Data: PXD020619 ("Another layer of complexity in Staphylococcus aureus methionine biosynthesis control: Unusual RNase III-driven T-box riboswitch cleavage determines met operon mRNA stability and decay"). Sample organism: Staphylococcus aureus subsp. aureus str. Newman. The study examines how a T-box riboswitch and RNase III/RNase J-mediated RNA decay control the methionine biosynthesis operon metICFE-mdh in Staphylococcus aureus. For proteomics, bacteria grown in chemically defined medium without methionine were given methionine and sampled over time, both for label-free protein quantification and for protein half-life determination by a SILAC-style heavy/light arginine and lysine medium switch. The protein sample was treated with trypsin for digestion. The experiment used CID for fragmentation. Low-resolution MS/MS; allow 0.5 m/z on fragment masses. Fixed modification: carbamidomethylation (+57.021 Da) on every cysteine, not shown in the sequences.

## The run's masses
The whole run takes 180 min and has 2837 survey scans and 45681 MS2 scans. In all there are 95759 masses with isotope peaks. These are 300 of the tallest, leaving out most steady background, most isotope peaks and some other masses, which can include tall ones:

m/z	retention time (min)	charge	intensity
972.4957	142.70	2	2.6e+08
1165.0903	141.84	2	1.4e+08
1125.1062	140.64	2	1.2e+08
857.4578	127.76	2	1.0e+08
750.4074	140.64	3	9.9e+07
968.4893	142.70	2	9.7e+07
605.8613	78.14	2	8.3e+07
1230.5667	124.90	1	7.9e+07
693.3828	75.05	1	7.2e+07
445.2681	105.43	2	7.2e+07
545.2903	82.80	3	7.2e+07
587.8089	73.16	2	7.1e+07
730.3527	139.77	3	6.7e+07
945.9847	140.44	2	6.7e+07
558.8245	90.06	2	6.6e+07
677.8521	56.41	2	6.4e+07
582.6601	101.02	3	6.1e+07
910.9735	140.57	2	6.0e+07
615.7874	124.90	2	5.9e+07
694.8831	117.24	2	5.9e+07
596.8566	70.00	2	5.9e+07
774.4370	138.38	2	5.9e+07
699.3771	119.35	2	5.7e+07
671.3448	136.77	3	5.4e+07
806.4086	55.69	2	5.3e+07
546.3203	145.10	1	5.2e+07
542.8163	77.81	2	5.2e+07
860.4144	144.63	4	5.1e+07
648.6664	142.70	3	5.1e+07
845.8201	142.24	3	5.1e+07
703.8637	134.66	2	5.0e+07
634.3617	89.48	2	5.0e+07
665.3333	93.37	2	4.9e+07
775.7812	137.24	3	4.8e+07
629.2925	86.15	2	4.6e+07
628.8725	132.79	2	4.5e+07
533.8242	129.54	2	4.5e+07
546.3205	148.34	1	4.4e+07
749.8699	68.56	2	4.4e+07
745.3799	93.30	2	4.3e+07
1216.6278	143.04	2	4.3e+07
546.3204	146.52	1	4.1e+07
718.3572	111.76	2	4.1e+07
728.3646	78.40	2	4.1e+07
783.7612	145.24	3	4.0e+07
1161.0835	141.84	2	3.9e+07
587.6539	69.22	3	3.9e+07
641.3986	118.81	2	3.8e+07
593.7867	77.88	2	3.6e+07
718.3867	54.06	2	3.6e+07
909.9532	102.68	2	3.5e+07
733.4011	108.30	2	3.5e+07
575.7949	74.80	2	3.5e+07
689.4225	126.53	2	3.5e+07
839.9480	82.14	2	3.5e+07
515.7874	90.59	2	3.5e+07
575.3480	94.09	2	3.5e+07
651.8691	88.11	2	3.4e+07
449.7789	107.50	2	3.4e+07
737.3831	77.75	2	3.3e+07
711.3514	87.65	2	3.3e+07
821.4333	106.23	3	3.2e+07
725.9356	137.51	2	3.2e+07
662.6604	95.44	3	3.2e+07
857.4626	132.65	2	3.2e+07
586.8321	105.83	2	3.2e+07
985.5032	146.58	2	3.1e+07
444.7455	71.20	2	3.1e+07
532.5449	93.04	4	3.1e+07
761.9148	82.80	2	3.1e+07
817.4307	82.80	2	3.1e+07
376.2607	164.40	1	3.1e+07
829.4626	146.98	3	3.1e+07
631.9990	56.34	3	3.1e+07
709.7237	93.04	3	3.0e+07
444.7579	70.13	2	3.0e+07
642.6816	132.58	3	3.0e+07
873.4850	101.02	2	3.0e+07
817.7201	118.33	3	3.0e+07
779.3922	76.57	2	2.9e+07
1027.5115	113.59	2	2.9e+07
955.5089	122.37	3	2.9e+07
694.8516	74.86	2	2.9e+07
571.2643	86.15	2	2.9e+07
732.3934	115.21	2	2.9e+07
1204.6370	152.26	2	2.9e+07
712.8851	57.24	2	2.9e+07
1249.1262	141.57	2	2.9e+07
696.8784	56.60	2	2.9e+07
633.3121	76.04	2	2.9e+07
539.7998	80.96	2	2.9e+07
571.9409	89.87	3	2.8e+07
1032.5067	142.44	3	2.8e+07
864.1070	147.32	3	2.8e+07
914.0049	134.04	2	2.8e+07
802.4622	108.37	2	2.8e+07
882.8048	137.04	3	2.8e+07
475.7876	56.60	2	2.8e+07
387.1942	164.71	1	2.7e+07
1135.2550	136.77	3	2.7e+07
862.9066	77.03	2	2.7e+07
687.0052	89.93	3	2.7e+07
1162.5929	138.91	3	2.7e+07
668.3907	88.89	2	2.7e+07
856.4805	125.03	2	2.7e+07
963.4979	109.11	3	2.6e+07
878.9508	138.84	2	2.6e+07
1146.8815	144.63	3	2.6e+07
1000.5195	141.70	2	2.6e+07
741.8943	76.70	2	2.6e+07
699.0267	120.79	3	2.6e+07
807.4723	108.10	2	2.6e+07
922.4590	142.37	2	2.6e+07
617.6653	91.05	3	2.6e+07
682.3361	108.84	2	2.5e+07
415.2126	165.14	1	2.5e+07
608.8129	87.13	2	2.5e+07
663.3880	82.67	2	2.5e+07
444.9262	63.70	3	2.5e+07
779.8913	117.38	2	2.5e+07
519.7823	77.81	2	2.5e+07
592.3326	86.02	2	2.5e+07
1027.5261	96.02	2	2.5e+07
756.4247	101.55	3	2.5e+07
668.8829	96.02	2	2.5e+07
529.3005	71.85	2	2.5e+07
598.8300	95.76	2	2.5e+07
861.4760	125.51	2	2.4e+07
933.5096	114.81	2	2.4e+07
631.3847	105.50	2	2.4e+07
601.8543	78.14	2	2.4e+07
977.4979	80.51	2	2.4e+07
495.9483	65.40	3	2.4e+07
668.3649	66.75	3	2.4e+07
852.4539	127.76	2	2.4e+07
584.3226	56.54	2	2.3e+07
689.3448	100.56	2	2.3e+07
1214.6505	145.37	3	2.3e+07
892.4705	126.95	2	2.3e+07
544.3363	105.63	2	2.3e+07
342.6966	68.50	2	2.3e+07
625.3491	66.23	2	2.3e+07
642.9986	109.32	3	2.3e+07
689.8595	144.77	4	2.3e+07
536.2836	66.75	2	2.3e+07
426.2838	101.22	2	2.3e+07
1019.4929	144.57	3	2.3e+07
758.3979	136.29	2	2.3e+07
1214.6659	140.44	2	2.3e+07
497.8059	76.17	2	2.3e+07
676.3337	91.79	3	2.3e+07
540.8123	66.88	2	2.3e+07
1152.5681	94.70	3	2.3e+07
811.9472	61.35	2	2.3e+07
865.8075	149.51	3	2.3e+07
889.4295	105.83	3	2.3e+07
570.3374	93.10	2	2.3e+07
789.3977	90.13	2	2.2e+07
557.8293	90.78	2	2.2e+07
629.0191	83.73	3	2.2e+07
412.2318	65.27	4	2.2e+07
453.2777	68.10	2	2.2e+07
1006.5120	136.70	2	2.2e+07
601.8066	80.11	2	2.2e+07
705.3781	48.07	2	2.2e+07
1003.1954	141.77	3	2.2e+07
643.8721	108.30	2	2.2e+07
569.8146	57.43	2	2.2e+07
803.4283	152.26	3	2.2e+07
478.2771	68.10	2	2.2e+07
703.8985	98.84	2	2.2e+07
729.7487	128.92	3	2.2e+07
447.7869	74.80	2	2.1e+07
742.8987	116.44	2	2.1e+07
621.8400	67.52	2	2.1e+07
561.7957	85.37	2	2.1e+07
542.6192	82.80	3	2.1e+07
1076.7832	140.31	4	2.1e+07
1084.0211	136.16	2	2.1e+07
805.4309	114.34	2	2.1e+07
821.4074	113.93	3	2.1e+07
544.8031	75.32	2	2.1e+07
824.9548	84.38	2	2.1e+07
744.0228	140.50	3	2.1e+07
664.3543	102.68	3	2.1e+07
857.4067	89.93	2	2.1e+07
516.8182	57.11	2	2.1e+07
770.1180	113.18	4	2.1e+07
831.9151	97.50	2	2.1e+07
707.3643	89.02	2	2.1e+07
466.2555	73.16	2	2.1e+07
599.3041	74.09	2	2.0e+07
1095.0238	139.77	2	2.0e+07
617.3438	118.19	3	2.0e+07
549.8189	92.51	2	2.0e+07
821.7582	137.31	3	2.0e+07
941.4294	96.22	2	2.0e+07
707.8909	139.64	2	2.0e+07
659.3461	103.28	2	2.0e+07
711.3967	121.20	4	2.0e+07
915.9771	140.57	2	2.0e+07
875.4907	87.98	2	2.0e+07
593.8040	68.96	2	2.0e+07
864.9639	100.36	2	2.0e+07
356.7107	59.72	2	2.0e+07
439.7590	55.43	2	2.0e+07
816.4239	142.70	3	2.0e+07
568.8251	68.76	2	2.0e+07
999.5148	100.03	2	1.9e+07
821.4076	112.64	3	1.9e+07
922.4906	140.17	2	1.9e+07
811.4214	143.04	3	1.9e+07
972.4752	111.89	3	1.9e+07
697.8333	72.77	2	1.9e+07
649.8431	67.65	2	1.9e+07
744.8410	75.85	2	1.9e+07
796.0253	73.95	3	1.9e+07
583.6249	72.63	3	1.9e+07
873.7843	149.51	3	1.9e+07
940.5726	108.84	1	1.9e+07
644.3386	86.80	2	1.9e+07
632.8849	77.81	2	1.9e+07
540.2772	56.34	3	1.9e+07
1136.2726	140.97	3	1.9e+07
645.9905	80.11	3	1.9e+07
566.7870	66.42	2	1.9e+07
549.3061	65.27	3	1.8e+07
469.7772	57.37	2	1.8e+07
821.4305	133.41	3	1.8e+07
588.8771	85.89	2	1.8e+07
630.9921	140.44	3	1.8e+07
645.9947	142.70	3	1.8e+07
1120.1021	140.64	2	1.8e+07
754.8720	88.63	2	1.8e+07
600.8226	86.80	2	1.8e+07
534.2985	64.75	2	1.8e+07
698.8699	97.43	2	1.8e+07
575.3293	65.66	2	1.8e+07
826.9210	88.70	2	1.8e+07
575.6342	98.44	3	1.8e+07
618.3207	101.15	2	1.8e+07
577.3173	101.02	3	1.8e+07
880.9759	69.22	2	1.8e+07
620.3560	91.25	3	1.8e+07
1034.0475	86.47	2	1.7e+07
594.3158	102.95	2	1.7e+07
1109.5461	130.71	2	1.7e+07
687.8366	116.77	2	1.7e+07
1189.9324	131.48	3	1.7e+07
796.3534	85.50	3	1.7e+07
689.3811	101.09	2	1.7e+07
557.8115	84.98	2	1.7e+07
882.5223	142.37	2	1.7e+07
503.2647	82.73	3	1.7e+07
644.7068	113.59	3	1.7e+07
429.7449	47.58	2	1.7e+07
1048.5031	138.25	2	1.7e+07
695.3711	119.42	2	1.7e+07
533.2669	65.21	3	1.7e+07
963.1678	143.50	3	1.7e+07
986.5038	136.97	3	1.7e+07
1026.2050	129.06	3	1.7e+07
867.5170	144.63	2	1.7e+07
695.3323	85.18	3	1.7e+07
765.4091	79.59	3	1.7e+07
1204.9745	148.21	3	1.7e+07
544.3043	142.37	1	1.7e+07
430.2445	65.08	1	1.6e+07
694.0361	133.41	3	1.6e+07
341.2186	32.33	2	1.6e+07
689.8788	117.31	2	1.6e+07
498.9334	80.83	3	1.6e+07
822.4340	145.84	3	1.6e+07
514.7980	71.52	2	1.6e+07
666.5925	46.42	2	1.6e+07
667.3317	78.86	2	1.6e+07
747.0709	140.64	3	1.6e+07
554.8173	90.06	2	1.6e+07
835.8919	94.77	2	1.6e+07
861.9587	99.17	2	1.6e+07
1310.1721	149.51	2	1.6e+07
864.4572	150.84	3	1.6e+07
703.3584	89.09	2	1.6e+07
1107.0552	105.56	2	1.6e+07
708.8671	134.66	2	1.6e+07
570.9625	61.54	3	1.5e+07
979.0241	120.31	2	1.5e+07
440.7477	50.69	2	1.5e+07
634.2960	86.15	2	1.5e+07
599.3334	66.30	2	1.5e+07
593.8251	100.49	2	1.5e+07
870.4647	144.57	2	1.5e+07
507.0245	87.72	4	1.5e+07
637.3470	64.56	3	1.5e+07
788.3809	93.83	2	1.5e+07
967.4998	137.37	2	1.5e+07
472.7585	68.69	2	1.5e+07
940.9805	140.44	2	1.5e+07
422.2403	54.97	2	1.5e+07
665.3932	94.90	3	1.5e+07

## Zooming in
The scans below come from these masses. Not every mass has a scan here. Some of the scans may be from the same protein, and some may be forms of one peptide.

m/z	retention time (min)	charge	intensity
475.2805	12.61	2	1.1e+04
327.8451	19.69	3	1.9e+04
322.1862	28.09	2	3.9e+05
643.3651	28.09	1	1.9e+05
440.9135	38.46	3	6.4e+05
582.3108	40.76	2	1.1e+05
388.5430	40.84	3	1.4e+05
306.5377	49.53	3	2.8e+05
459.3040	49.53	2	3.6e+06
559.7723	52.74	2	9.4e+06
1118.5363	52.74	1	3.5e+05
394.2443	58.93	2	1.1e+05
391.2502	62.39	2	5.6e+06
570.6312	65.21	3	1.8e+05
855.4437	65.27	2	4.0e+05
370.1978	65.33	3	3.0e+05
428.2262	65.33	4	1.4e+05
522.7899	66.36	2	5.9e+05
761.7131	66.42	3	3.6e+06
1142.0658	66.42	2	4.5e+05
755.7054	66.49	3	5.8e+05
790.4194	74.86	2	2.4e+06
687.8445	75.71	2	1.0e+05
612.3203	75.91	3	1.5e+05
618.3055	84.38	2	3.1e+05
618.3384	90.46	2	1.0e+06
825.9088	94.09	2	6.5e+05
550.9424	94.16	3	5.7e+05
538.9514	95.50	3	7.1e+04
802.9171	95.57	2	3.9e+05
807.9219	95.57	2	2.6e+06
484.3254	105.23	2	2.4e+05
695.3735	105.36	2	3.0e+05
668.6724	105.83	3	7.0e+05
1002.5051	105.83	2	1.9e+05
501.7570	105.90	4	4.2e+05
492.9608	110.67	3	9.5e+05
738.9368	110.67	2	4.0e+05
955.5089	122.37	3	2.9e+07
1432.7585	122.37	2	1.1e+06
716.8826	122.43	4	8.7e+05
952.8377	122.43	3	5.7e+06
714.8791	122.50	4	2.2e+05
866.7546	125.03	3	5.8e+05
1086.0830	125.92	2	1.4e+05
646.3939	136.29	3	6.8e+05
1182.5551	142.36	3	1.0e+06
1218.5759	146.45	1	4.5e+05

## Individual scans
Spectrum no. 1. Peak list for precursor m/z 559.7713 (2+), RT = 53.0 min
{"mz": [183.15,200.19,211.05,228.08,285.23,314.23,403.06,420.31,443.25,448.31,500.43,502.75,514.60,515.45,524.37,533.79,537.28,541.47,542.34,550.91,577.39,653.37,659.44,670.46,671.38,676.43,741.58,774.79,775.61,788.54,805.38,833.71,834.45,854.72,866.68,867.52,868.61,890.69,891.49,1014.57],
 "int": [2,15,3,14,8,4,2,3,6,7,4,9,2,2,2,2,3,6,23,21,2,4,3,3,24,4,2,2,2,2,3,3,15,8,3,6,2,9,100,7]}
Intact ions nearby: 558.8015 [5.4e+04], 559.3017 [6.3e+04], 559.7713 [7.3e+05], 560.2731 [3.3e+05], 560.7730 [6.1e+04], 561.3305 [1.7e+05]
Fragment matches:
y2 +ER(+10.01)	314.23
y3 +E	443.25
y4 +V	542.34
y5 +E	671.38
y6 +Y	834.45
y7 +G	891.49
y8^2 +L	502.75
b2 +NL	228.08
b3 +G	285.23
b4 +Y	448.31
b5 +E	577.39
b6 +V	676.43
b7 +E	805.38
y4-18	524.37
y5-18	653.37
b2-17	211.05
b6-17	659.44
b7-17	788.54
a2	200.19
a4	420.31
parent-18^2	550.91
Best hit: NLGYEVEER(+10.01), high
Source protein: Probable branched-chain-amino-acid aminotransferase (ilvE, P63512)

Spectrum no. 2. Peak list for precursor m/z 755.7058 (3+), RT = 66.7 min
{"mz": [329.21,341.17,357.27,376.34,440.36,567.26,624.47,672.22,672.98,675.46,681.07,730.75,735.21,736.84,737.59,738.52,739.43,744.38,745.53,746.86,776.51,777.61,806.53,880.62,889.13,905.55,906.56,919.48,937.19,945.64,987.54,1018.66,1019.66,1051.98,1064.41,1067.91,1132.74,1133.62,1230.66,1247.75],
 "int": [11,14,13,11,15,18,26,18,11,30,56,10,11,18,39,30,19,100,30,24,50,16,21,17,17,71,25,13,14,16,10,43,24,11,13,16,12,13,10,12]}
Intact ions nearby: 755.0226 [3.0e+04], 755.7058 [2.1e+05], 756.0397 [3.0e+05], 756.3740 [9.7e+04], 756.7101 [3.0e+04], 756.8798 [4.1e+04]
Fragment matches:
y3 +TQK	376.34
y6 +GEI	675.46
y7 +T	776.51
y10 +NNE	1133.62
y11 +N	1247.75
y13^2 +VI	730.75
b6	806.53
b8 +VI	1018.66
b9 +N	1132.74
b15^2	889.13
b16^2 +I	945.64
y11-17	1230.66
y10^2 or b9^2	567.26
y12^2 or b11^2	681.07
y8 or b7	905.55
y7 13C	777.61
Best hit: YEDREIVINNNETGEITQK, high
Source protein: Probable branched-chain-amino-acid aminotransferase (ilvE, P63512)

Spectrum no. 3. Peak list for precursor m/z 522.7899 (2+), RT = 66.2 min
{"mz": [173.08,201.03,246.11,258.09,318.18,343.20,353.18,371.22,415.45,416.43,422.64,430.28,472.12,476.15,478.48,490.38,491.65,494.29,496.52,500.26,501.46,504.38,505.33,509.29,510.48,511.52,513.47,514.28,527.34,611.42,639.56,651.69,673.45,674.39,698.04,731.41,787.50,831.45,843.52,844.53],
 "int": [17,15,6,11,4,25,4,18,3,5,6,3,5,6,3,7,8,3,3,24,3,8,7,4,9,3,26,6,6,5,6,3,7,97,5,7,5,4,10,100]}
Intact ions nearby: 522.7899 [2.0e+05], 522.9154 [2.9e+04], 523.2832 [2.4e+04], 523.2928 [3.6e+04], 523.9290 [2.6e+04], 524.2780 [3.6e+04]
Fragment matches:
y4	430.28
y5 +P	527.34
y6 +F	674.39
y7 +I	787.50
y8 +G	844.53
b2 +TV	201.03
b3 +G	258.09
b4 +I	371.22
y5-18	509.29
b4-18	353.18
b5-18	500.26
a2	173.08
a4	343.20
a5	490.38
b5-18 13C	501.46
Best hit: TVGIFPTGSR(+10.01), high
Source protein: 1-acyl-sn-glycerol-3-phosphate acyltransferase (plsC, A0A0H3K8S4)

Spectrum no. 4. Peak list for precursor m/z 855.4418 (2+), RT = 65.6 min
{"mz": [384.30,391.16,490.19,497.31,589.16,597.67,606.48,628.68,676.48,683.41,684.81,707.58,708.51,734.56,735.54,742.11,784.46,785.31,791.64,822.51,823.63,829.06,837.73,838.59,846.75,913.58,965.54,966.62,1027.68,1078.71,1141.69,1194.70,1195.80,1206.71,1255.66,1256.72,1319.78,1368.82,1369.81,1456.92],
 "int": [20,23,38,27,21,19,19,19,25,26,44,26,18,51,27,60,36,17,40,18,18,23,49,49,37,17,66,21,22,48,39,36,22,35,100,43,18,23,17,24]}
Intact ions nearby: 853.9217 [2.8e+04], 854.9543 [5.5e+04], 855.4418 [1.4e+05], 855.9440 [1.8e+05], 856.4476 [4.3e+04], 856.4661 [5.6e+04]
Fragment matches:
y3 +TQK(+8.01)	384.30
y4 +I	497.31
y7 +TGE	784.46
y8 +E	913.58
y10 +NN	1141.69
y11 +N	1255.66
y11^2	628.68
y12 +I	1368.82
y12^2	684.81
y13^2 +V	734.56
b6 or y6	683.41
y9 or b9	1027.68
parent-18^2	846.75
y7 13C	785.31
y11 13C	1256.72
y12 13C	1369.81
Best hit: EIVINNNETGEITQK(+8.01), high
Source protein: Probable branched-chain-amino-acid aminotransferase (ilvE, P63512)

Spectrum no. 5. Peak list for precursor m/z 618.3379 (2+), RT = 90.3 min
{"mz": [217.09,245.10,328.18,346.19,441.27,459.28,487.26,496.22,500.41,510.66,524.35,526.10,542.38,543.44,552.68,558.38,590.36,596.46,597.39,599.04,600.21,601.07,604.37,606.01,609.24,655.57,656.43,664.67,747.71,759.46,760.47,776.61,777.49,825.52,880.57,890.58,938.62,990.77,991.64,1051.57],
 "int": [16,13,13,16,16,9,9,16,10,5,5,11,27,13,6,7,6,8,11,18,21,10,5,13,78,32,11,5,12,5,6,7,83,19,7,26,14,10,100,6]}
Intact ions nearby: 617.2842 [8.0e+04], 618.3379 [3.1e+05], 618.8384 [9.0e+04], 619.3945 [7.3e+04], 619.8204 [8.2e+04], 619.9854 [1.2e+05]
Fragment matches:
y4	500.41
y6 +YN	777.49
y7 +L	890.58
y8 +T	991.64
b2 +MI	245.10
b3 +T	346.19
b4 +L	459.28
b9	1051.57
y5-18	596.46
y5-17	597.39
y6-18	759.46
y6-17	760.47
b3-18	328.18
b4-18	441.27
b5-18	604.37
a2	217.09
parent-18^2	609.24
Best hit: MITLYNTLTR(+10.01), high
Source protein: Cysteine--tRNA ligase (cysS, A6QEI2)

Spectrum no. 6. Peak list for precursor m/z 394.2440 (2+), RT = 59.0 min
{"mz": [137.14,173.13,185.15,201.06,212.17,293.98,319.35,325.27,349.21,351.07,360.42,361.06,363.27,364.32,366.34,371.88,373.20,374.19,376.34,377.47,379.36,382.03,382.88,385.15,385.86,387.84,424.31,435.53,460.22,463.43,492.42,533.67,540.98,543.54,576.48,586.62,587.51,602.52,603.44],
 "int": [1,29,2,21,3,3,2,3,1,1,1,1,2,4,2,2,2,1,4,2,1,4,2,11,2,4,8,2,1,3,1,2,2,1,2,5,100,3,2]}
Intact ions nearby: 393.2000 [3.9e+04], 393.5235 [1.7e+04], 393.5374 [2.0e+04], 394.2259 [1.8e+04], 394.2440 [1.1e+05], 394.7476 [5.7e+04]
Fragment matches:
y2 +GK(+8.01)	212.17
y3 +I	325.27
y4 +V	424.31
y5 +Y	587.51
b2 +SL	201.06
b3 +Y	364.32
b4 +V	463.43
a2	173.13
parent-18^2	385.15
Best hit: SLYVIGK(+8.01), high
Source protein: 1-acyl-sn-glycerol-3-phosphate acyltransferase (plsC, A0A0H3K8S4)

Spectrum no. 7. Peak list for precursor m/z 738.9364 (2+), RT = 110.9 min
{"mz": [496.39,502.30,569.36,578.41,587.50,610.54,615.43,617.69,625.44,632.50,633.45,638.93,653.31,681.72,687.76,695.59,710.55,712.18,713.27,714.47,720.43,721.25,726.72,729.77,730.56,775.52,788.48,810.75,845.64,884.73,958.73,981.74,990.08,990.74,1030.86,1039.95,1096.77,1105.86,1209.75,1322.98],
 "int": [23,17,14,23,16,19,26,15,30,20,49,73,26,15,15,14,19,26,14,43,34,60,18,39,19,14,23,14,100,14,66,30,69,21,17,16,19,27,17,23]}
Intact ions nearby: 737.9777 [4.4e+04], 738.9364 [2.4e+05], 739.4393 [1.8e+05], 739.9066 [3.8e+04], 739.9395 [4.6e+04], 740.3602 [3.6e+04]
Fragment matches:
y4	496.39
y5 +H	633.45
y7 +LV	845.64
y8 +I	958.73
y9 +F	1105.86
y10^2 +N	610.54
y11^2 +G	638.93
y12^2 +L	695.59
b6	632.50
b9 +LVH	981.74
b10 +D	1096.77
b11 +I	1209.75
b12 +I	1322.98
b5-17	502.30
b6-17	615.43
parent-18^2	729.77
Best hit: SLGNFILVHDIIK(+8.01), high
Source protein: Cysteine--tRNA ligase (cysS, A6QEI2)

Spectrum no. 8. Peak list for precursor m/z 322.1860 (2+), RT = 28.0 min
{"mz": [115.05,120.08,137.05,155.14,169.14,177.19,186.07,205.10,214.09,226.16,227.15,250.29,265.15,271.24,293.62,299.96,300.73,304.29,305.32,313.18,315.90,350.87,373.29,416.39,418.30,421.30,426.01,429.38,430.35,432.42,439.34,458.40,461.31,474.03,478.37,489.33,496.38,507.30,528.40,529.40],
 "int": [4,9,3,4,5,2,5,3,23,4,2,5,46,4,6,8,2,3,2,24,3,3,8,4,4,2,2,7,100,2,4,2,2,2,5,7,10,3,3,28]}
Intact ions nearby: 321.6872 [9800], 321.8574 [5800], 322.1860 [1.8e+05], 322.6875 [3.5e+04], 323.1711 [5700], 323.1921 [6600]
Fragment matches:
y1 +K(+8.01)	155.14
y2 +A	226.16
y3 +F	373.29
y4 +G	430.35
y5 +V	529.40
y5^2	265.15
b2 +GG	115.05
b3 +V	214.09
b4 +G	271.24
b5 +F	418.30
b6 +A	489.33
a6	461.31
parent-18^2	313.18
Imm-F	120.08
Best hit: GGVGFAK(+8.01), high
Source protein: Probable branched-chain-amino-acid aminotransferase (ilvE, P63512)

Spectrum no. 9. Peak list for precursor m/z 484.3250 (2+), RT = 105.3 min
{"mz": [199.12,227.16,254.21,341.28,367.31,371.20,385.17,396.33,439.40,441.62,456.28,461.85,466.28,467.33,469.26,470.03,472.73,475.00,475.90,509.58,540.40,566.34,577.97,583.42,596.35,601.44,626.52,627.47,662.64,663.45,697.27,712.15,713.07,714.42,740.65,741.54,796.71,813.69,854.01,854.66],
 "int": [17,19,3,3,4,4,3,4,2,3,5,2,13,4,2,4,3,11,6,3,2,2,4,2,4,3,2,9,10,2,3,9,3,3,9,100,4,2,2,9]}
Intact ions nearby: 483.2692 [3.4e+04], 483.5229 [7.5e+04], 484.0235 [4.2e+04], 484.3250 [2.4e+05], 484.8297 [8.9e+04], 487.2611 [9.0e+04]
Fragment matches:
y2 +VK(+8.01)	254.21
y3 +L	367.31
y5 +FI	627.47
y6 +N	741.54
y7 +L	854.66
b2 +IL	227.16
b3 +N	341.28
b5 +FI	601.44
b6 +L	714.42
b7 +V	813.69
b5-18	583.42
a2	199.12
Best hit: ILNFILVK(+8.01), high
Source protein: 1-acyl-sn-glycerol-3-phosphate acyltransferase (plsC, A0A0H3K8S4)

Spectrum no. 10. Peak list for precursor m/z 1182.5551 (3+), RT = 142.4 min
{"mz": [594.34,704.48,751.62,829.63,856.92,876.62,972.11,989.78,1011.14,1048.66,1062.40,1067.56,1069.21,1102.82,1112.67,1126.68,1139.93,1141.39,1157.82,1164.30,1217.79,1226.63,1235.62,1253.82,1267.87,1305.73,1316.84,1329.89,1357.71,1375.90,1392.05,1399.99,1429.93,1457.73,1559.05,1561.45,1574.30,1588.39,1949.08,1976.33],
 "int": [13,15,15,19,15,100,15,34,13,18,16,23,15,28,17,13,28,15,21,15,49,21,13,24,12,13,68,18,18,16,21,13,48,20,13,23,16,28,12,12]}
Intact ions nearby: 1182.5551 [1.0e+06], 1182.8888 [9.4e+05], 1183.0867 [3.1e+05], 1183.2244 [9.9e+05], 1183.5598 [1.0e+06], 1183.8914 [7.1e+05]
Fragment matches: -
Best hit: unknown

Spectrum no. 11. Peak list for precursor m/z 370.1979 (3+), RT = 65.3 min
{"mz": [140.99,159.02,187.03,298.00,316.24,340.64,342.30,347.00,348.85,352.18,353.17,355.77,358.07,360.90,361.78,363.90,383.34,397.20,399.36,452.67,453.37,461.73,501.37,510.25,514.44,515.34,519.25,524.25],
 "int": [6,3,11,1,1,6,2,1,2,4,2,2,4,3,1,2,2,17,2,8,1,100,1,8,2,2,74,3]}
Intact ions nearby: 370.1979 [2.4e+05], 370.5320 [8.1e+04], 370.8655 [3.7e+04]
Fragment matches:
y3 +MLK(+8.01)	399.36
y6^2 +IR(+10.01)D	397.20
y7^2 +E	461.73
y8^2 +D	519.25
b2 +AD	187.03
y8-18^2	510.25
Best hit: ADEIR(+10.01)DMLK(+8.01), high
Source protein: Cysteine--tRNA ligase (cysS, A6QEI2)

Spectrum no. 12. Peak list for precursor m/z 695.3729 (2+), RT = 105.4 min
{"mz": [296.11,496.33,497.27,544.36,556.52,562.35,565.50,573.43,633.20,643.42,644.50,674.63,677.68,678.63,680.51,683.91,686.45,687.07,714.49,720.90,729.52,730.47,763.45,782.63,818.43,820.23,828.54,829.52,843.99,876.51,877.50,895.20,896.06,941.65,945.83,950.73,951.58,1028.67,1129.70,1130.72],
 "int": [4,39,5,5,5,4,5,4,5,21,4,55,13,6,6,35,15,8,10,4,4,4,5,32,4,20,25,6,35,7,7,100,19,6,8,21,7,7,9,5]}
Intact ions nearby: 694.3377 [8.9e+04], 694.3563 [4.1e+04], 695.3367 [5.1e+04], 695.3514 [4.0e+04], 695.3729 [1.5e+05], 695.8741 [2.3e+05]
Fragment matches:
y4	496.33
y5 +F	643.42
y6 +A	714.49
y7 +N	828.54
y8 +L	941.65
y9 +S	1028.67
y10 +T	1129.70
y10^2	565.50
b5	562.35
y10-18^2	556.52
b5-18	544.36
b7-18	729.52
b7-17	730.47
b8-18	876.51
b8-17	877.50
parent-18^2	686.45
y4 13C	497.27
y5 13C	644.50
y7 13C	829.52
y10 13C	1130.72
Best hit: FLTSLNAFPVDR(+10.01), high
Source protein: 1-acyl-sn-glycerol-3-phosphate acyltransferase (plsC, A0A0H3K8S4)

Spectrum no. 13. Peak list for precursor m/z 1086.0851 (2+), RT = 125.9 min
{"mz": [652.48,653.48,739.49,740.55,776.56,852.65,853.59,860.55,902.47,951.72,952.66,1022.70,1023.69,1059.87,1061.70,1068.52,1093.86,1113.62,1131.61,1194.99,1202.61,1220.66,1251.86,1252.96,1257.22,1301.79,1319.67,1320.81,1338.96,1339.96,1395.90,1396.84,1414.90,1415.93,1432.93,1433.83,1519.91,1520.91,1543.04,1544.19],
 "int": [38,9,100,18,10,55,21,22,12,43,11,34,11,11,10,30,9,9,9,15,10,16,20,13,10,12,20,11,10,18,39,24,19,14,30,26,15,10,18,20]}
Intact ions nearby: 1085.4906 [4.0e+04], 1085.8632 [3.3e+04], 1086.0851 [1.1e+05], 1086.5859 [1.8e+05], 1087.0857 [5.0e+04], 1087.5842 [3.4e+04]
Fragment matches:
y6	652.48
y7 +S	739.49
y8 +I	852.65
y9 +V	951.72
y10 +A	1022.70
y11 +A	1093.86
y13 +GT	1251.86
y14 +S	1338.96
y15 +G	1395.90
y16 +F	1543.04
b7	776.56
b13	1220.66
b14 +V	1319.67
b15 +I	1432.93
b16 +S	1519.91
b9-18	902.47
b12-18	1131.61
b13-18	1202.61
b14-18	1301.79
b15-18	1414.90
y6 13C	653.48
y7 13C	740.55
y8 13C	853.59
y9 13C	952.66
y10 13C	1023.69
y13 13C	1252.96
b14 13C	1320.81
y15 13C	1396.84
b15-18 13C	1415.93
b15 13C	1433.83
b16 13C	1520.91
y16 13C	1544.19
Best hit: GELTEVFGSGTAAVISPVGTLR(+10.01), high
Source protein: Probable branched-chain-amino-acid aminotransferase (ilvE, P63512)

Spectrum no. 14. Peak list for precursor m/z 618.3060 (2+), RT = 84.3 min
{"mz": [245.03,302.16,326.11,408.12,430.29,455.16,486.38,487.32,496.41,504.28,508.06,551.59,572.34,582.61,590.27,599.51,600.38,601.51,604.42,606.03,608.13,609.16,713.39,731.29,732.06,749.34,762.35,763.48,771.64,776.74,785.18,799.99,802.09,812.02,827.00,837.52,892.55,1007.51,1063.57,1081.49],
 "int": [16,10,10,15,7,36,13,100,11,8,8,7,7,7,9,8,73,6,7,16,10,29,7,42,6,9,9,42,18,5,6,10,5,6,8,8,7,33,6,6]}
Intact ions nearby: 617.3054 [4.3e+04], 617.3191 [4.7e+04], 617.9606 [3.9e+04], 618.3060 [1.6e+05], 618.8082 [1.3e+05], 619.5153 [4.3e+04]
Fragment matches:
y2 +FK(+8.01)	302.16
y3 +Q	430.29
y4 +G	487.32
y5 +I	600.38
y6 +Y	763.48
y7 +E	892.55
y8 +D	1007.51
y8^2	504.28
b6	749.34
b9 +GQF	1081.49
b3-18	326.11
b4-18	455.16
b6-18	731.29
b9-18	1063.57
parent-18^2	609.16
y5 13C	601.51
Best hit: EVDEYIGQFK(+8.01), high
Source protein: MazG nucleotide pyrophosphohydrolase (NWMN_1370, A0A0H3KGI2)

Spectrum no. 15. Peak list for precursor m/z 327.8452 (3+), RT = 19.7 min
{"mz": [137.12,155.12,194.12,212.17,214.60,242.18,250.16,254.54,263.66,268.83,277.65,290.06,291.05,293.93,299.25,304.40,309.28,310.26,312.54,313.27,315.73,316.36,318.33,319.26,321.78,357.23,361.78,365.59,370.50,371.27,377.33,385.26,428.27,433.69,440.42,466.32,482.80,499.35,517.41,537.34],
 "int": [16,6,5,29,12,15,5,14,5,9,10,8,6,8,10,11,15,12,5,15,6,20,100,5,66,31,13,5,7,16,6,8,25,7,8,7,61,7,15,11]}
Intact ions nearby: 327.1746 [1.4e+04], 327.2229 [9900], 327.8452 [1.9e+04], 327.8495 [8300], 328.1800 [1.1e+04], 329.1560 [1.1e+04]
Fragment matches:
y3 +DGR(+10.01)	357.23
y4 +A	428.27
y4^2	214.60
y5 +A	499.35
y5^2	250.16
b5^2	277.65
b6^2 +A	313.27
b5-18^2	268.83
b6-18^2	304.40
b7-18^2	361.78
y2 or b4^2	242.18
parent-18^3	321.78
Best hit: QK(+8.01)FAAADGR(+10.01), fairly high
Source protein: Large ribosomal subunit protein bL31B (rpmE2, A6QIW4)

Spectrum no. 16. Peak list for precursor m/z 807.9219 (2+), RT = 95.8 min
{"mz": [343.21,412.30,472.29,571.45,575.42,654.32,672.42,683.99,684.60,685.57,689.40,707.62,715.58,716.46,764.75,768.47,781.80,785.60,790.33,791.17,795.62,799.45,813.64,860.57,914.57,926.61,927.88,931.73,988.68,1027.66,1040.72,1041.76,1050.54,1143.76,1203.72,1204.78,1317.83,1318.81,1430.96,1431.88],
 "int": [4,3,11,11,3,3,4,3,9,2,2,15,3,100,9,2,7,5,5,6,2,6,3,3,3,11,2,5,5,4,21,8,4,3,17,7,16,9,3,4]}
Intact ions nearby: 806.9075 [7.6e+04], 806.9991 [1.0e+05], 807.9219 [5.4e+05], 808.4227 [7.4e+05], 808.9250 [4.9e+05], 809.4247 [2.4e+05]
Fragment matches:
y3 +SAR(+10.01)	343.21
y4 +E	472.29
y5 +V	571.45
y6 +L	684.60
y7 +E	813.64
y8 +L	926.61
y9 +N	1040.72
y10 +Y	1203.72
y11 +N	1317.83
y13^2 +PI	764.75
b4	412.30
b5 +Y	575.42
b6 +N	689.40
b8 +LE	931.73
b10 +LV	1143.76
y7-18	795.62
b6-17	672.42
b7-17	785.60
b8-17	914.57
b9-17	1027.66
y6 13C	685.57
y9 13C	1041.76
y10 13C	1204.78
y11 13C	1318.81
Best hit: SPINYNLELVESAR(+10.01), high
Source protein: Cysteine--tRNA ligase (cysS, A6QEI2)

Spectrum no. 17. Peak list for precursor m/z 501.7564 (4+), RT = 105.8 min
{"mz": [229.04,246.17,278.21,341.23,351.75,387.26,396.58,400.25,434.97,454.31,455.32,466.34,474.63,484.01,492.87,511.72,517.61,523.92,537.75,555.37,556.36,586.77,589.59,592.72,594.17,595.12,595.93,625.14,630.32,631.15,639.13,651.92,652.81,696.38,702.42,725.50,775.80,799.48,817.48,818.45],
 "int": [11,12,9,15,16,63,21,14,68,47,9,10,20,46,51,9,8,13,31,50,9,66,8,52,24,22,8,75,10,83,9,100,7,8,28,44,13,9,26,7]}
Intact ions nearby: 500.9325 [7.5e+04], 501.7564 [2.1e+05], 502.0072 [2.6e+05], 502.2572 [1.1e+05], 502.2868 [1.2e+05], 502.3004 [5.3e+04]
Fragment matches:
y2 +WK(+8.01)	341.23
y3 +L	454.31
y4 +T	555.37
y4^2	278.21
y5 +F	702.42
y5^2	351.75
y6 +D	817.48
y15^3	592.72
y16^3 +D	631.15
b2 +ID	229.04
b10^2	537.75
b11^2 +L	594.17
b11^3	396.58
b12^2 +D	651.92
b12^3	434.97
b13^2 +F	725.50
b13^3	484.01
b14^2 +T	775.80
b14^3	517.61
y6-18	799.48
y3 13C	455.32
y4 13C	556.36
y6 13C	818.45
Best hit: IDAGEHK(+8.01)EDALDFTLWK(+8.01), high
Source protein: Cysteine--tRNA ligase (cysS, A6QEI2)

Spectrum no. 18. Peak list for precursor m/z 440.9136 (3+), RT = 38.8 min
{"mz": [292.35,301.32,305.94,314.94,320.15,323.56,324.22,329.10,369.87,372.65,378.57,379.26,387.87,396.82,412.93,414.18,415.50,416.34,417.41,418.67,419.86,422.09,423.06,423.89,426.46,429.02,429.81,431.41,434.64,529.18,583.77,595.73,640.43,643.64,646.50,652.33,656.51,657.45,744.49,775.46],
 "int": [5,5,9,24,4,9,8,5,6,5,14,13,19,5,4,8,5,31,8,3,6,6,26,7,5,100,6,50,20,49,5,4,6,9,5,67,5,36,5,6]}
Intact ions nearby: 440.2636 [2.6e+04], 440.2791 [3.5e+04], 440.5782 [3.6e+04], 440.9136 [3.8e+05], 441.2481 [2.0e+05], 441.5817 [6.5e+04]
Fragment matches:
y4	416.34
y6 +QL	657.45
y7 +S	744.49
y8^2 +T	423.06
b7^2	396.82
y8-18^2	414.18
b7-18^2	387.87
y5 or y10^2	529.18
y4 13C	417.41
Best hit: QK(+8.01)PNTSQLGFGK(+8.01), high
Source protein: Probable branched-chain-amino-acid aminotransferase (ilvE, P63512)

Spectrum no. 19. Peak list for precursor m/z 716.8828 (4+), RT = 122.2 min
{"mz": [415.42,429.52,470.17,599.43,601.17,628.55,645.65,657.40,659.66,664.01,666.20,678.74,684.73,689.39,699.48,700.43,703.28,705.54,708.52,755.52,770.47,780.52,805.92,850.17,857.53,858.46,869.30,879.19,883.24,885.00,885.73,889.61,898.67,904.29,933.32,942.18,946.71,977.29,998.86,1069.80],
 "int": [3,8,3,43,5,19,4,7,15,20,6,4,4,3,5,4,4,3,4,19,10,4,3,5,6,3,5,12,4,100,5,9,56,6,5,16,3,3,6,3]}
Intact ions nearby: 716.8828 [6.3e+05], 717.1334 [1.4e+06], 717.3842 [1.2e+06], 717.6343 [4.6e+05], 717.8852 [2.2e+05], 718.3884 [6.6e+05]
Fragment matches:
y16^2	850.17
y17^2 +P	898.67
y17^3	599.43
y18^2 +S	942.18
y18^3	628.55
y25^3	885.00
y17-18^2	889.61
y25-18^3 or y25-17^3	879.19
Best hit: IVPYGPIEISPAAQGVHYGQSVFEGLK(+8.01), fairly high
Source protein: Probable branched-chain-amino-acid aminotransferase (ilvE, P63512)

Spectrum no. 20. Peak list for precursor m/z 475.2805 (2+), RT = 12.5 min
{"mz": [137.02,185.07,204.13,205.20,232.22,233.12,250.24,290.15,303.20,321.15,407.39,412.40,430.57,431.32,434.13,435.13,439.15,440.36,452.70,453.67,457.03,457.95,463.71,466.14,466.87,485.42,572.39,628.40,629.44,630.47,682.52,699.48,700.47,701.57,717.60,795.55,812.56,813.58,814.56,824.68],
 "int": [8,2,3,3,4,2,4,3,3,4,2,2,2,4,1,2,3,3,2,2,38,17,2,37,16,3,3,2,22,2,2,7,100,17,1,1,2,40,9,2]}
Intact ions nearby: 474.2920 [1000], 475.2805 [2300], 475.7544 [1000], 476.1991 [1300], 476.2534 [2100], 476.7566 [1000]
Fragment matches:
y4	485.42
y5 +S	572.39
y6 +G	629.44
y7 +A	700.47
y8 +I	813.58
y8^2	407.39
b2 +K(+8.01)I	250.24
y8-18	795.55
b2-18	232.22
b3-18	303.20
parent-18^2	466.14
y6 13C	630.47
y7 13C	701.57
y8 13C	814.56
Best hit: K(+8.01)IAGSAQTR(+10.01), high
Source protein: Octanoyltransferase LipM (lipM, A0A0H3K8B7)

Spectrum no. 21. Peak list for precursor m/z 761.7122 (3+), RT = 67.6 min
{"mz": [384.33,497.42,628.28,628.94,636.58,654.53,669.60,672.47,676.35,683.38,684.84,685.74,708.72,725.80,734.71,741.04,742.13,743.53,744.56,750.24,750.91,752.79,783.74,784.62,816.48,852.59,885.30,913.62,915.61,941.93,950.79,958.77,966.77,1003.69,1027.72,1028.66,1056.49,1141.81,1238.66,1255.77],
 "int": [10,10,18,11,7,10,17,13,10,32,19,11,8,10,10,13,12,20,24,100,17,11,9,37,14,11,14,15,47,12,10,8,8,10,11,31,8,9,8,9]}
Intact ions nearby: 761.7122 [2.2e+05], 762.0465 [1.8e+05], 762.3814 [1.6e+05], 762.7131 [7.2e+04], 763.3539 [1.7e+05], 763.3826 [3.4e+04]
Compared with scan 4, this peptide measures about 573.25 Da heavier. The peaks in common include that scan's y3, y4, y7, y8, y10, y11, y12^2 and y13^2.
Fragment matches:
y3 +TQK(+8.01)	384.33
y4 +I	497.42
y6 +GE	683.38
y7 +T	784.62
y8 +E	913.62
y9 +N	1027.72
y10 +N	1141.81
y11 +N	1255.77
y12^2 +I	684.84
y13^2 +V	734.71
b6	816.48
b7 +V	915.61
b8 +I	1028.66
b12^2	750.24
b16^2	950.79
Best hit: YEDR(+10.01)EIVINNNETGEITQK(+8.01), high
Source protein: Probable branched-chain-amino-acid aminotransferase (ilvE, P63512)

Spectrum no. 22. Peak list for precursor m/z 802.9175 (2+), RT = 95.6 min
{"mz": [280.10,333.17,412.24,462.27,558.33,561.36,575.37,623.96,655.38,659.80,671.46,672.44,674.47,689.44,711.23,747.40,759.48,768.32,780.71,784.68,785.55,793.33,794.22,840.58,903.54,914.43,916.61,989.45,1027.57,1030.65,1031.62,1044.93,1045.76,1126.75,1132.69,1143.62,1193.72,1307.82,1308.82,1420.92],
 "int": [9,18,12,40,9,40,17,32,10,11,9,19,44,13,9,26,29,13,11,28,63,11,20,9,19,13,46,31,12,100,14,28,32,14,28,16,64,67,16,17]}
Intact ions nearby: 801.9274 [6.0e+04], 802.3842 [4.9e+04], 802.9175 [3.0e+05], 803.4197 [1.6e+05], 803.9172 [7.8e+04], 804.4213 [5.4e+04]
Against scan 16, the neutral mass is about 10.01 Da lighter. Recurring here: that scan's b4, b5, b6 and b10. Moved by the same mass: scan 16's y3 to 333.17, y4 to 462.27, y5 to 561.36, y6 to 674.47, y8 to 916.61.
Fragment matches:
y3 +SAR	333.17
y4 +E	462.27
y5 +V	561.36
y6 +L	674.47
y8 +LE	916.61
y9 +N	1030.65
y10 +Y	1193.72
y11 +N	1307.82
y12 +I	1420.92
y12^2	711.23
y13^2 +P	759.48
b4	412.24
b5 +Y	575.37
b6 +N	689.44
b10	1143.62
b5-17	558.33
b6-18	671.46
b6-17	672.44
b8-17	914.43
b9-17	1027.57
b10-17	1126.75
a8	903.54
parent-18^2	794.22
y9 13C	1031.62
y11 13C	1308.82
Best hit: SPINYNLELVESAR, high
Source protein: Cysteine--tRNA ligase (cysS, A6QEI2)

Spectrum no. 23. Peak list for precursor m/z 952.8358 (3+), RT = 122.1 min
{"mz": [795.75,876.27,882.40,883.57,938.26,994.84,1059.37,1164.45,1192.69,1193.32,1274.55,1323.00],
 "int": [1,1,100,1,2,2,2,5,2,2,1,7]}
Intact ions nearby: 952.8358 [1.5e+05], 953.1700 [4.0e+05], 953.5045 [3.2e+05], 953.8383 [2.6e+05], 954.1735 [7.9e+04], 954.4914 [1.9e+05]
Fragment matches:
y19^2	994.84
y22^2 +PIE	1164.45
y23^2 +G	1192.69
y25^2 +PY	1323.00
y25^3	882.40
Best hit: IVPYGPIEISPAAQGVHYGQSVFEGLK, fairly high
Source protein: Probable branched-chain-amino-acid aminotransferase (ilvE, P63512)

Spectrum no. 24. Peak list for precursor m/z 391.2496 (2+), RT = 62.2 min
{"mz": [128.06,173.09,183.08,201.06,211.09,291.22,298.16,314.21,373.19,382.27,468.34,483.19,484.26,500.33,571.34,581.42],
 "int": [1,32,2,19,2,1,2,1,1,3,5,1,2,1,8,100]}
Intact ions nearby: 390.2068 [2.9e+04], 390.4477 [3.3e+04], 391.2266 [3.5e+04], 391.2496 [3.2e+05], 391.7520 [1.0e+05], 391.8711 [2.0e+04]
Fragment matches:
y4	468.34
y5 +I	581.42
b2 +SI	201.06
b2-18	183.08
a2	173.09
parent-18^2	382.27
Best hit: SIIELAK(+8.01), medium
Source protein: Probable branched-chain-amino-acid aminotransferase (ilvE, P63512), if the peptide is right

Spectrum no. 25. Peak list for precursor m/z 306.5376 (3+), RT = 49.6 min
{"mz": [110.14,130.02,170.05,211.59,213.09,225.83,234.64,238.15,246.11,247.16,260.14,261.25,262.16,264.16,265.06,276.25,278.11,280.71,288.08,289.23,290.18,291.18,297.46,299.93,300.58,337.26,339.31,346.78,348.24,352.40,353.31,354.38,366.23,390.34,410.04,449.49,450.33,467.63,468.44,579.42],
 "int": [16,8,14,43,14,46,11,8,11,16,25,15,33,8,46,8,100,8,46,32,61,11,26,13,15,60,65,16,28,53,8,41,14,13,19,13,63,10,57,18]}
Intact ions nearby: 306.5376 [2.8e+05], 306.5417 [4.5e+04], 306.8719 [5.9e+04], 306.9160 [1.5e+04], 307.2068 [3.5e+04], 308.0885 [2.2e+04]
Fragment matches:
y3 +LAK(+8.01)	339.31
y4 +E	468.44
y4^2	234.64
b3 +K(+8.01)SI	337.26
b4 +I	450.33
b4^2	225.83
b5 +E	579.42
b5^2	290.18
b6^2 +L	346.78
parent-18^3	300.58
Best hit: K(+8.01)SIIELAK(+8.01), fairly high
Source protein: Probable branched-chain-amino-acid aminotransferase (ilvE, P63512)

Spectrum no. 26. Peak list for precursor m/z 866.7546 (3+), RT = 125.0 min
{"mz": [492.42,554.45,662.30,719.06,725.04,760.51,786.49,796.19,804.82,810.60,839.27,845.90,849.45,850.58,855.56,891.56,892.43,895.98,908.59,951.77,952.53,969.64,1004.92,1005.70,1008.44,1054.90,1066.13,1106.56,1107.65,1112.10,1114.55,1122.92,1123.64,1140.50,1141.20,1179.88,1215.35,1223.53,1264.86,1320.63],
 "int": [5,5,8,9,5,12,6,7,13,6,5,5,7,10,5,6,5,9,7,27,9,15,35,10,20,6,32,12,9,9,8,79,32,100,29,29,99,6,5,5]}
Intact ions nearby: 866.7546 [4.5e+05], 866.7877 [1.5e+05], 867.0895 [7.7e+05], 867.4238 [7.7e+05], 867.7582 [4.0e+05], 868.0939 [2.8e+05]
Fragment matches:
y6	760.51
y7 +M	891.56
y9 +SQ	1106.56
y11 +TI	1320.63
y14^2 +EHI	850.58
y16^2 +SD	951.77
y17^2 +I	1008.44
y19^2 +ND	1122.92
y9 13C	1107.65
Best hit: AVAINDISDEHITISQMEEAFEK(+8.01), fairly high
Source protein: Octanoyltransferase LipM (lipM, A0A0H3K8B7)

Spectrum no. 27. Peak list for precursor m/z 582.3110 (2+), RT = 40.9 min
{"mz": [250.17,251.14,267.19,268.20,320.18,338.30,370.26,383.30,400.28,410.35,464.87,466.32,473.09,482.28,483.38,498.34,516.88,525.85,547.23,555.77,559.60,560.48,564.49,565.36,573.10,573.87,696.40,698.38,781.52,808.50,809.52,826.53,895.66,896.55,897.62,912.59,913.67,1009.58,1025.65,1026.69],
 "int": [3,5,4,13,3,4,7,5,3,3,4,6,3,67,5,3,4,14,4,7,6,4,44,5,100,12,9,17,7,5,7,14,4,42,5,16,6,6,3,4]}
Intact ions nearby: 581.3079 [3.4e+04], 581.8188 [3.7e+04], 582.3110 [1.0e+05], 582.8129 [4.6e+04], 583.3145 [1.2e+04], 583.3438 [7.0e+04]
Fragment matches:
y2 +LK(+8.01)	268.20
y3 +D	383.30
y4 +D	498.34
y6 +SI	698.38
y7 +Q	826.53
y8^2 +H	482.28
y9^2 +S	525.85
b3 +LSH	338.30
b4 +Q	466.32
b7 +SID	781.52
b8 +D	896.55
b9 +L	1009.58
y7-18	808.50
y7-17	809.52
b3-18	320.18
parent-18^2	573.10
b8 13C	897.62
Best hit: LSHQSIDDLK(+8.01), high
Source protein: Cysteine--tRNA ligase (cysS, A6QEI2)

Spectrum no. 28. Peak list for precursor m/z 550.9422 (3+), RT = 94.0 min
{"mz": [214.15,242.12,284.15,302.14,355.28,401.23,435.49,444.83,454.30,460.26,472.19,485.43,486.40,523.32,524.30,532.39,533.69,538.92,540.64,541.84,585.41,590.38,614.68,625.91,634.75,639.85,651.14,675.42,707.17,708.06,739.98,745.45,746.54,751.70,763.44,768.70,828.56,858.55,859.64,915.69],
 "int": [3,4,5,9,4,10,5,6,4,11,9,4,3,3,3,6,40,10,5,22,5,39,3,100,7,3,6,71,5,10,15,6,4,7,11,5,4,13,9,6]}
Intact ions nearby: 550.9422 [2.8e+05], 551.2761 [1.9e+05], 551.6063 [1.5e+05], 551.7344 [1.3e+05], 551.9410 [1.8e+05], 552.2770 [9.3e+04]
Fragment matches:
y6	763.44
y7^2 +R	460.26
y8^2 +F	533.69
y9^2 +L	590.38
y10^2 +A	625.91
y11^2 +V	675.42
y12^2 +E	739.98
b3 +DGE	302.14
b4 +V	401.23
b5 +A	472.19
b6 +L	585.41
b8^2 +FR	444.83
y6-18	745.45
b3-18	284.15
b5-18	454.30
Best hit: DGEVALFRPEENFK, high
Source protein: Probable branched-chain-amino-acid aminotransferase (ilvE, P63512)

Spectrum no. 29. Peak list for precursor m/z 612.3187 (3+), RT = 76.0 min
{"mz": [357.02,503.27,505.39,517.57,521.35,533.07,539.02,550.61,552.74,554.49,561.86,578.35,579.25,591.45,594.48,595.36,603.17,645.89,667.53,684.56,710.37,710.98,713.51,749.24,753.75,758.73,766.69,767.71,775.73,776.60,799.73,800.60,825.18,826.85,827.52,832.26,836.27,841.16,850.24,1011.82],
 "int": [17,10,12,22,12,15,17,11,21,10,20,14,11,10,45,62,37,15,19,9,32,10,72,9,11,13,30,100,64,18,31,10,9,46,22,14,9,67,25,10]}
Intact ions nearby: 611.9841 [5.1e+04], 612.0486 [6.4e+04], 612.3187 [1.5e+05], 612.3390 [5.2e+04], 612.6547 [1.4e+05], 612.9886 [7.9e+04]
Fragment matches:
y11^2	684.56
y12^2 +E	749.24
b9^2	533.07
b11^2 +PE	645.89
b12^2 +E	710.37
b13^2 +N	767.71
b14^2 +F	841.16
Best hit: R(+10.01)DGEVALFR(+10.01)PEENFK(+8.01), high
Source protein: Probable branched-chain-amino-acid aminotransferase (ilvE, P63512)

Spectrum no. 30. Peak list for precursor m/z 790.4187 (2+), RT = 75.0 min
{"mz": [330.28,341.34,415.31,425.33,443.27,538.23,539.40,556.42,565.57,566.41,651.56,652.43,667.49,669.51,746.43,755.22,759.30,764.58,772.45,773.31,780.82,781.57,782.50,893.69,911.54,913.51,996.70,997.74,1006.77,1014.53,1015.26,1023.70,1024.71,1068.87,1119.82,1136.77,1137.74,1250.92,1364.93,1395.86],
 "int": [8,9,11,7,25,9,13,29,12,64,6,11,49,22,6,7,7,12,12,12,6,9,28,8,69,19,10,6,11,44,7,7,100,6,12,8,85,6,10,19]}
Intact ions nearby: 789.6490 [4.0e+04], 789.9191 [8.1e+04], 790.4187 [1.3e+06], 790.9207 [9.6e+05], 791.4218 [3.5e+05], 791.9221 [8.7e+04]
Fragment matches:
y3 +GVR(+10.01)	341.34
y5 +PQ	566.41
y6 +T	667.49
y7 +D	782.50
y8 +E	911.54
y9 +L	1024.71
y10 +I	1137.74
y11 +I	1250.92
y12 +N	1364.93
b3 +SQN	330.28
b4 +I	443.27
b5 +I	556.42
b6 +L	669.51
b8 +ED	913.51
b9 +T	1014.53
b13	1395.86
y7-18	764.58
b4-18	425.33
b5-17	539.40
b6-18	651.56
b6-17	652.43
b9-18	996.70
a4	415.31
b9-18 13C	997.74
Best hit: SQNIILEDTPQGVR(+10.01), high
Source protein: Cysteine--tRNA ligase (cysS, A6QEI2)

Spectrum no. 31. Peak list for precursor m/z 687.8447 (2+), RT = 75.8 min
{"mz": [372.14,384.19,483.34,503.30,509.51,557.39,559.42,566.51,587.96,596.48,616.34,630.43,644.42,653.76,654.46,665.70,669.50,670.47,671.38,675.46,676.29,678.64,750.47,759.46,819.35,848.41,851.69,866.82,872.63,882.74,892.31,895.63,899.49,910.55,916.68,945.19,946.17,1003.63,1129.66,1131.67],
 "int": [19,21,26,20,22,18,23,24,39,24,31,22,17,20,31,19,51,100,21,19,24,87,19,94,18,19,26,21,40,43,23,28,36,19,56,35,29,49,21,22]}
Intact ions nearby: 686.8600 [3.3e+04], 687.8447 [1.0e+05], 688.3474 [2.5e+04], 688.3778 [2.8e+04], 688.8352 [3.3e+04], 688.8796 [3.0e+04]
Fragment matches:
y3 +NDK(+8.01)	384.19
y4 +V	483.34
y5 +I	596.48
y6 +Y	759.46
y7 +I	872.63
y8 +M	1003.63
y9 +Q	1131.67
y9^2	566.51
b3 +NEQ	372.14
b4 +M	503.30
b5 +I	616.34
y9-18^2	557.39
parent-18^2	678.64
Best hit: NEQMIYIVNDK(+8.01), high
Source protein: Phi Mu50B-like protein (NWMN_1020, A0A0H3KDP5)

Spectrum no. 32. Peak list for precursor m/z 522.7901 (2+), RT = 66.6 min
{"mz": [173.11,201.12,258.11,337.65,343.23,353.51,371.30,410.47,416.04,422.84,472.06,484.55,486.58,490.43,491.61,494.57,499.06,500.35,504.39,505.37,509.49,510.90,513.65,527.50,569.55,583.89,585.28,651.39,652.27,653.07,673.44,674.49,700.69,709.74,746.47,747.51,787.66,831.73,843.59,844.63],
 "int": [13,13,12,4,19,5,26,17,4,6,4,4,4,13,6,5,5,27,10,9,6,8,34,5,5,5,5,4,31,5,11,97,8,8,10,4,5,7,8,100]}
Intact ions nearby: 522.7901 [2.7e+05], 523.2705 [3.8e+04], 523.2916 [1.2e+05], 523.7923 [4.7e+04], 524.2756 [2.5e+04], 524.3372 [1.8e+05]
The same precursor as scan 3 and at about the same time. Recurring here: that scan's b2, b3, b4, y5, y6, y7 and y8.
Fragment matches:
y5	527.50
y6 +F	674.49
y6^2	337.65
y7 +I	787.66
y8 +G	844.63
y8^2	422.84
b2 +TV	201.12
b3 +G	258.11
b4 +I	371.30
b5-18	500.35
a2	173.11
a4	343.23
a5	490.43
parent-18^2	513.65
Best hit: TVGIFPTGSR(+10.01), high
Source protein: 1-acyl-sn-glycerol-3-phosphate acyltransferase (plsC, A0A0H3K8S4)

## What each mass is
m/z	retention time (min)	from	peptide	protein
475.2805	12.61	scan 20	K(+8.01)IAGSAQTR(+10.01)	lipM
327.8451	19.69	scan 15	QK(+8.01)FAAADGR(+10.01)	rpmE2
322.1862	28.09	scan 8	GGVGFAK(+8.01)	ilvE
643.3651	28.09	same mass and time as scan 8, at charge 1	GGVGFAK(+8.01)	ilvE
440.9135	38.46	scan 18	QK(+8.01)PNTSQLGFGK(+8.01)	ilvE
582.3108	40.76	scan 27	LSHQSIDDLK(+8.01)	cysS
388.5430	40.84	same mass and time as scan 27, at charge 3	LSHQSIDDLK(+8.01)	cysS
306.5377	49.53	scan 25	K(+8.01)SIIELAK(+8.01)	ilvE
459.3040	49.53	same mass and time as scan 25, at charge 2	K(+8.01)SIIELAK(+8.01)	ilvE
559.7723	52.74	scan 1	NLGYEVEER(+10.01)	ilvE
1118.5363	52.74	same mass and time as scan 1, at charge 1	NLGYEVEER(+10.01)	ilvE
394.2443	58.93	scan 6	SLYVIGK(+8.01)	plsC
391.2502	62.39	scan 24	SIIELAK(+8.01) (uncertain)	ilvE, if the peptide is right
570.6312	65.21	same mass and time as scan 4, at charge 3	EIVINNNETGEITQK(+8.01)	ilvE
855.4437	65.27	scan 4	EIVINNNETGEITQK(+8.01)	ilvE
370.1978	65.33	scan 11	ADEIR(+10.01)DMLK(+8.01)	cysS
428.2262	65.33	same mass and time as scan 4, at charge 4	EIVINNNETGEITQK(+8.01)	ilvE
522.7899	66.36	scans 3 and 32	TVGIFPTGSR(+10.01)	plsC
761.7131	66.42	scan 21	YEDR(+10.01)EIVINNNETGEITQK(+8.01)	ilvE
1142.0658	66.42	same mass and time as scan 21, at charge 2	YEDR(+10.01)EIVINNNETGEITQK(+8.01)	ilvE
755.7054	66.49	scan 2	YEDREIVINNNETGEITQK	ilvE
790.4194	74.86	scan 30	SQNIILEDTPQGVR(+10.01)	cysS
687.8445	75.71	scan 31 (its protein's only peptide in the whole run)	NEQMIYIVNDK(+8.01)	Phi Mu50B-like protein (A0A0H3KDP5) (rests on one peptide)
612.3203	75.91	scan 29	R(+10.01)DGEVALFR(+10.01)PEENFK(+8.01)	ilvE
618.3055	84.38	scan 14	EVDEYIGQFK(+8.01)	MazG nucleotide pyrophosphohydrolase (A0A0H3KGI2)
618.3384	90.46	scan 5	MITLYNTLTR(+10.01)	cysS
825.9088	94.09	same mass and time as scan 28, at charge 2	DGEVALFRPEENFK	ilvE
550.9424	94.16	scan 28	DGEVALFRPEENFK	ilvE
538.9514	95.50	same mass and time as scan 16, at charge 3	SPINYNLELVESAR(+10.01)	cysS
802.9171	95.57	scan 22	SPINYNLELVESAR	cysS
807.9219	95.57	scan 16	SPINYNLELVESAR(+10.01)	cysS
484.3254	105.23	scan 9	ILNFILVK(+8.01)	plsC
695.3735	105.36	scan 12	FLTSLNAFPVDR(+10.01)	plsC
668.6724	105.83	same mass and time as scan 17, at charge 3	IDAGEHK(+8.01)EDALDFTLWK(+8.01)	cysS
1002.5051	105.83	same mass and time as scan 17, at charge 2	IDAGEHK(+8.01)EDALDFTLWK(+8.01)	cysS
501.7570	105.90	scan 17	IDAGEHK(+8.01)EDALDFTLWK(+8.01)	cysS
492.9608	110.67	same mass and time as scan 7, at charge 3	SLGNFILVHDIIK(+8.01)	cysS
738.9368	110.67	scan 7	SLGNFILVHDIIK(+8.01)	cysS
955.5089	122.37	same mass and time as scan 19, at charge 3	IVPYGPIEISPAAQGVHYGQSVFEGLK(+8.01)	ilvE
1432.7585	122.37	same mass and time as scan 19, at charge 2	IVPYGPIEISPAAQGVHYGQSVFEGLK(+8.01)	ilvE
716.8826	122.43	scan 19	IVPYGPIEISPAAQGVHYGQSVFEGLK(+8.01)	ilvE
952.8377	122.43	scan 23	IVPYGPIEISPAAQGVHYGQSVFEGLK	ilvE
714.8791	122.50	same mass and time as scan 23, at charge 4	IVPYGPIEISPAAQGVHYGQSVFEGLK	ilvE
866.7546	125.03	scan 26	AVAINDISDEHITISQMEEAFEK(+8.01)	lipM
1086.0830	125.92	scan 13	GELTEVFGSGTAAVISPVGTLR(+10.01)	ilvE
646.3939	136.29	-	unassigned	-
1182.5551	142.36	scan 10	unassigned	-
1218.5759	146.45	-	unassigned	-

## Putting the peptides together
- Scans 1, 2, 4, 8, 13, 18, 19, 21, 23, 25, 28 and 29: 10 peptides of Probable branched-chain-amino-acid aminotransferase (ilvE, P63512). These scans cover residues 15-26, 48-74, 78-92, 190-196, 262-278 and 292-332 of its 358 residues. Scan 24 may belong here too.
- Scans 3, 6, 9, 12 and 32: 4 peptides of 1-acyl-sn-glycerol-3-phosphate acyltransferase (plsC, A0A0H3K8S4). These scans cover residues 8-15, 19-25, 75-86 and 106-115 of its 205 residues.
- Scans 5, 7, 11, 16, 17, 22, 27 and 30: 7 peptides of Cysteine--tRNA ligase (cysS, A6QEI2). These scans cover residues 1-10, 154-163, 168-184, 269-281, 299-312 and 440-462 of its 466 residues.
- Scans 20 and 26: 2 peptides of Octanoyltransferase LipM (lipM, A0A0H3K8B7). These scans cover residues 164-172 and 215-237 of its 276 residues.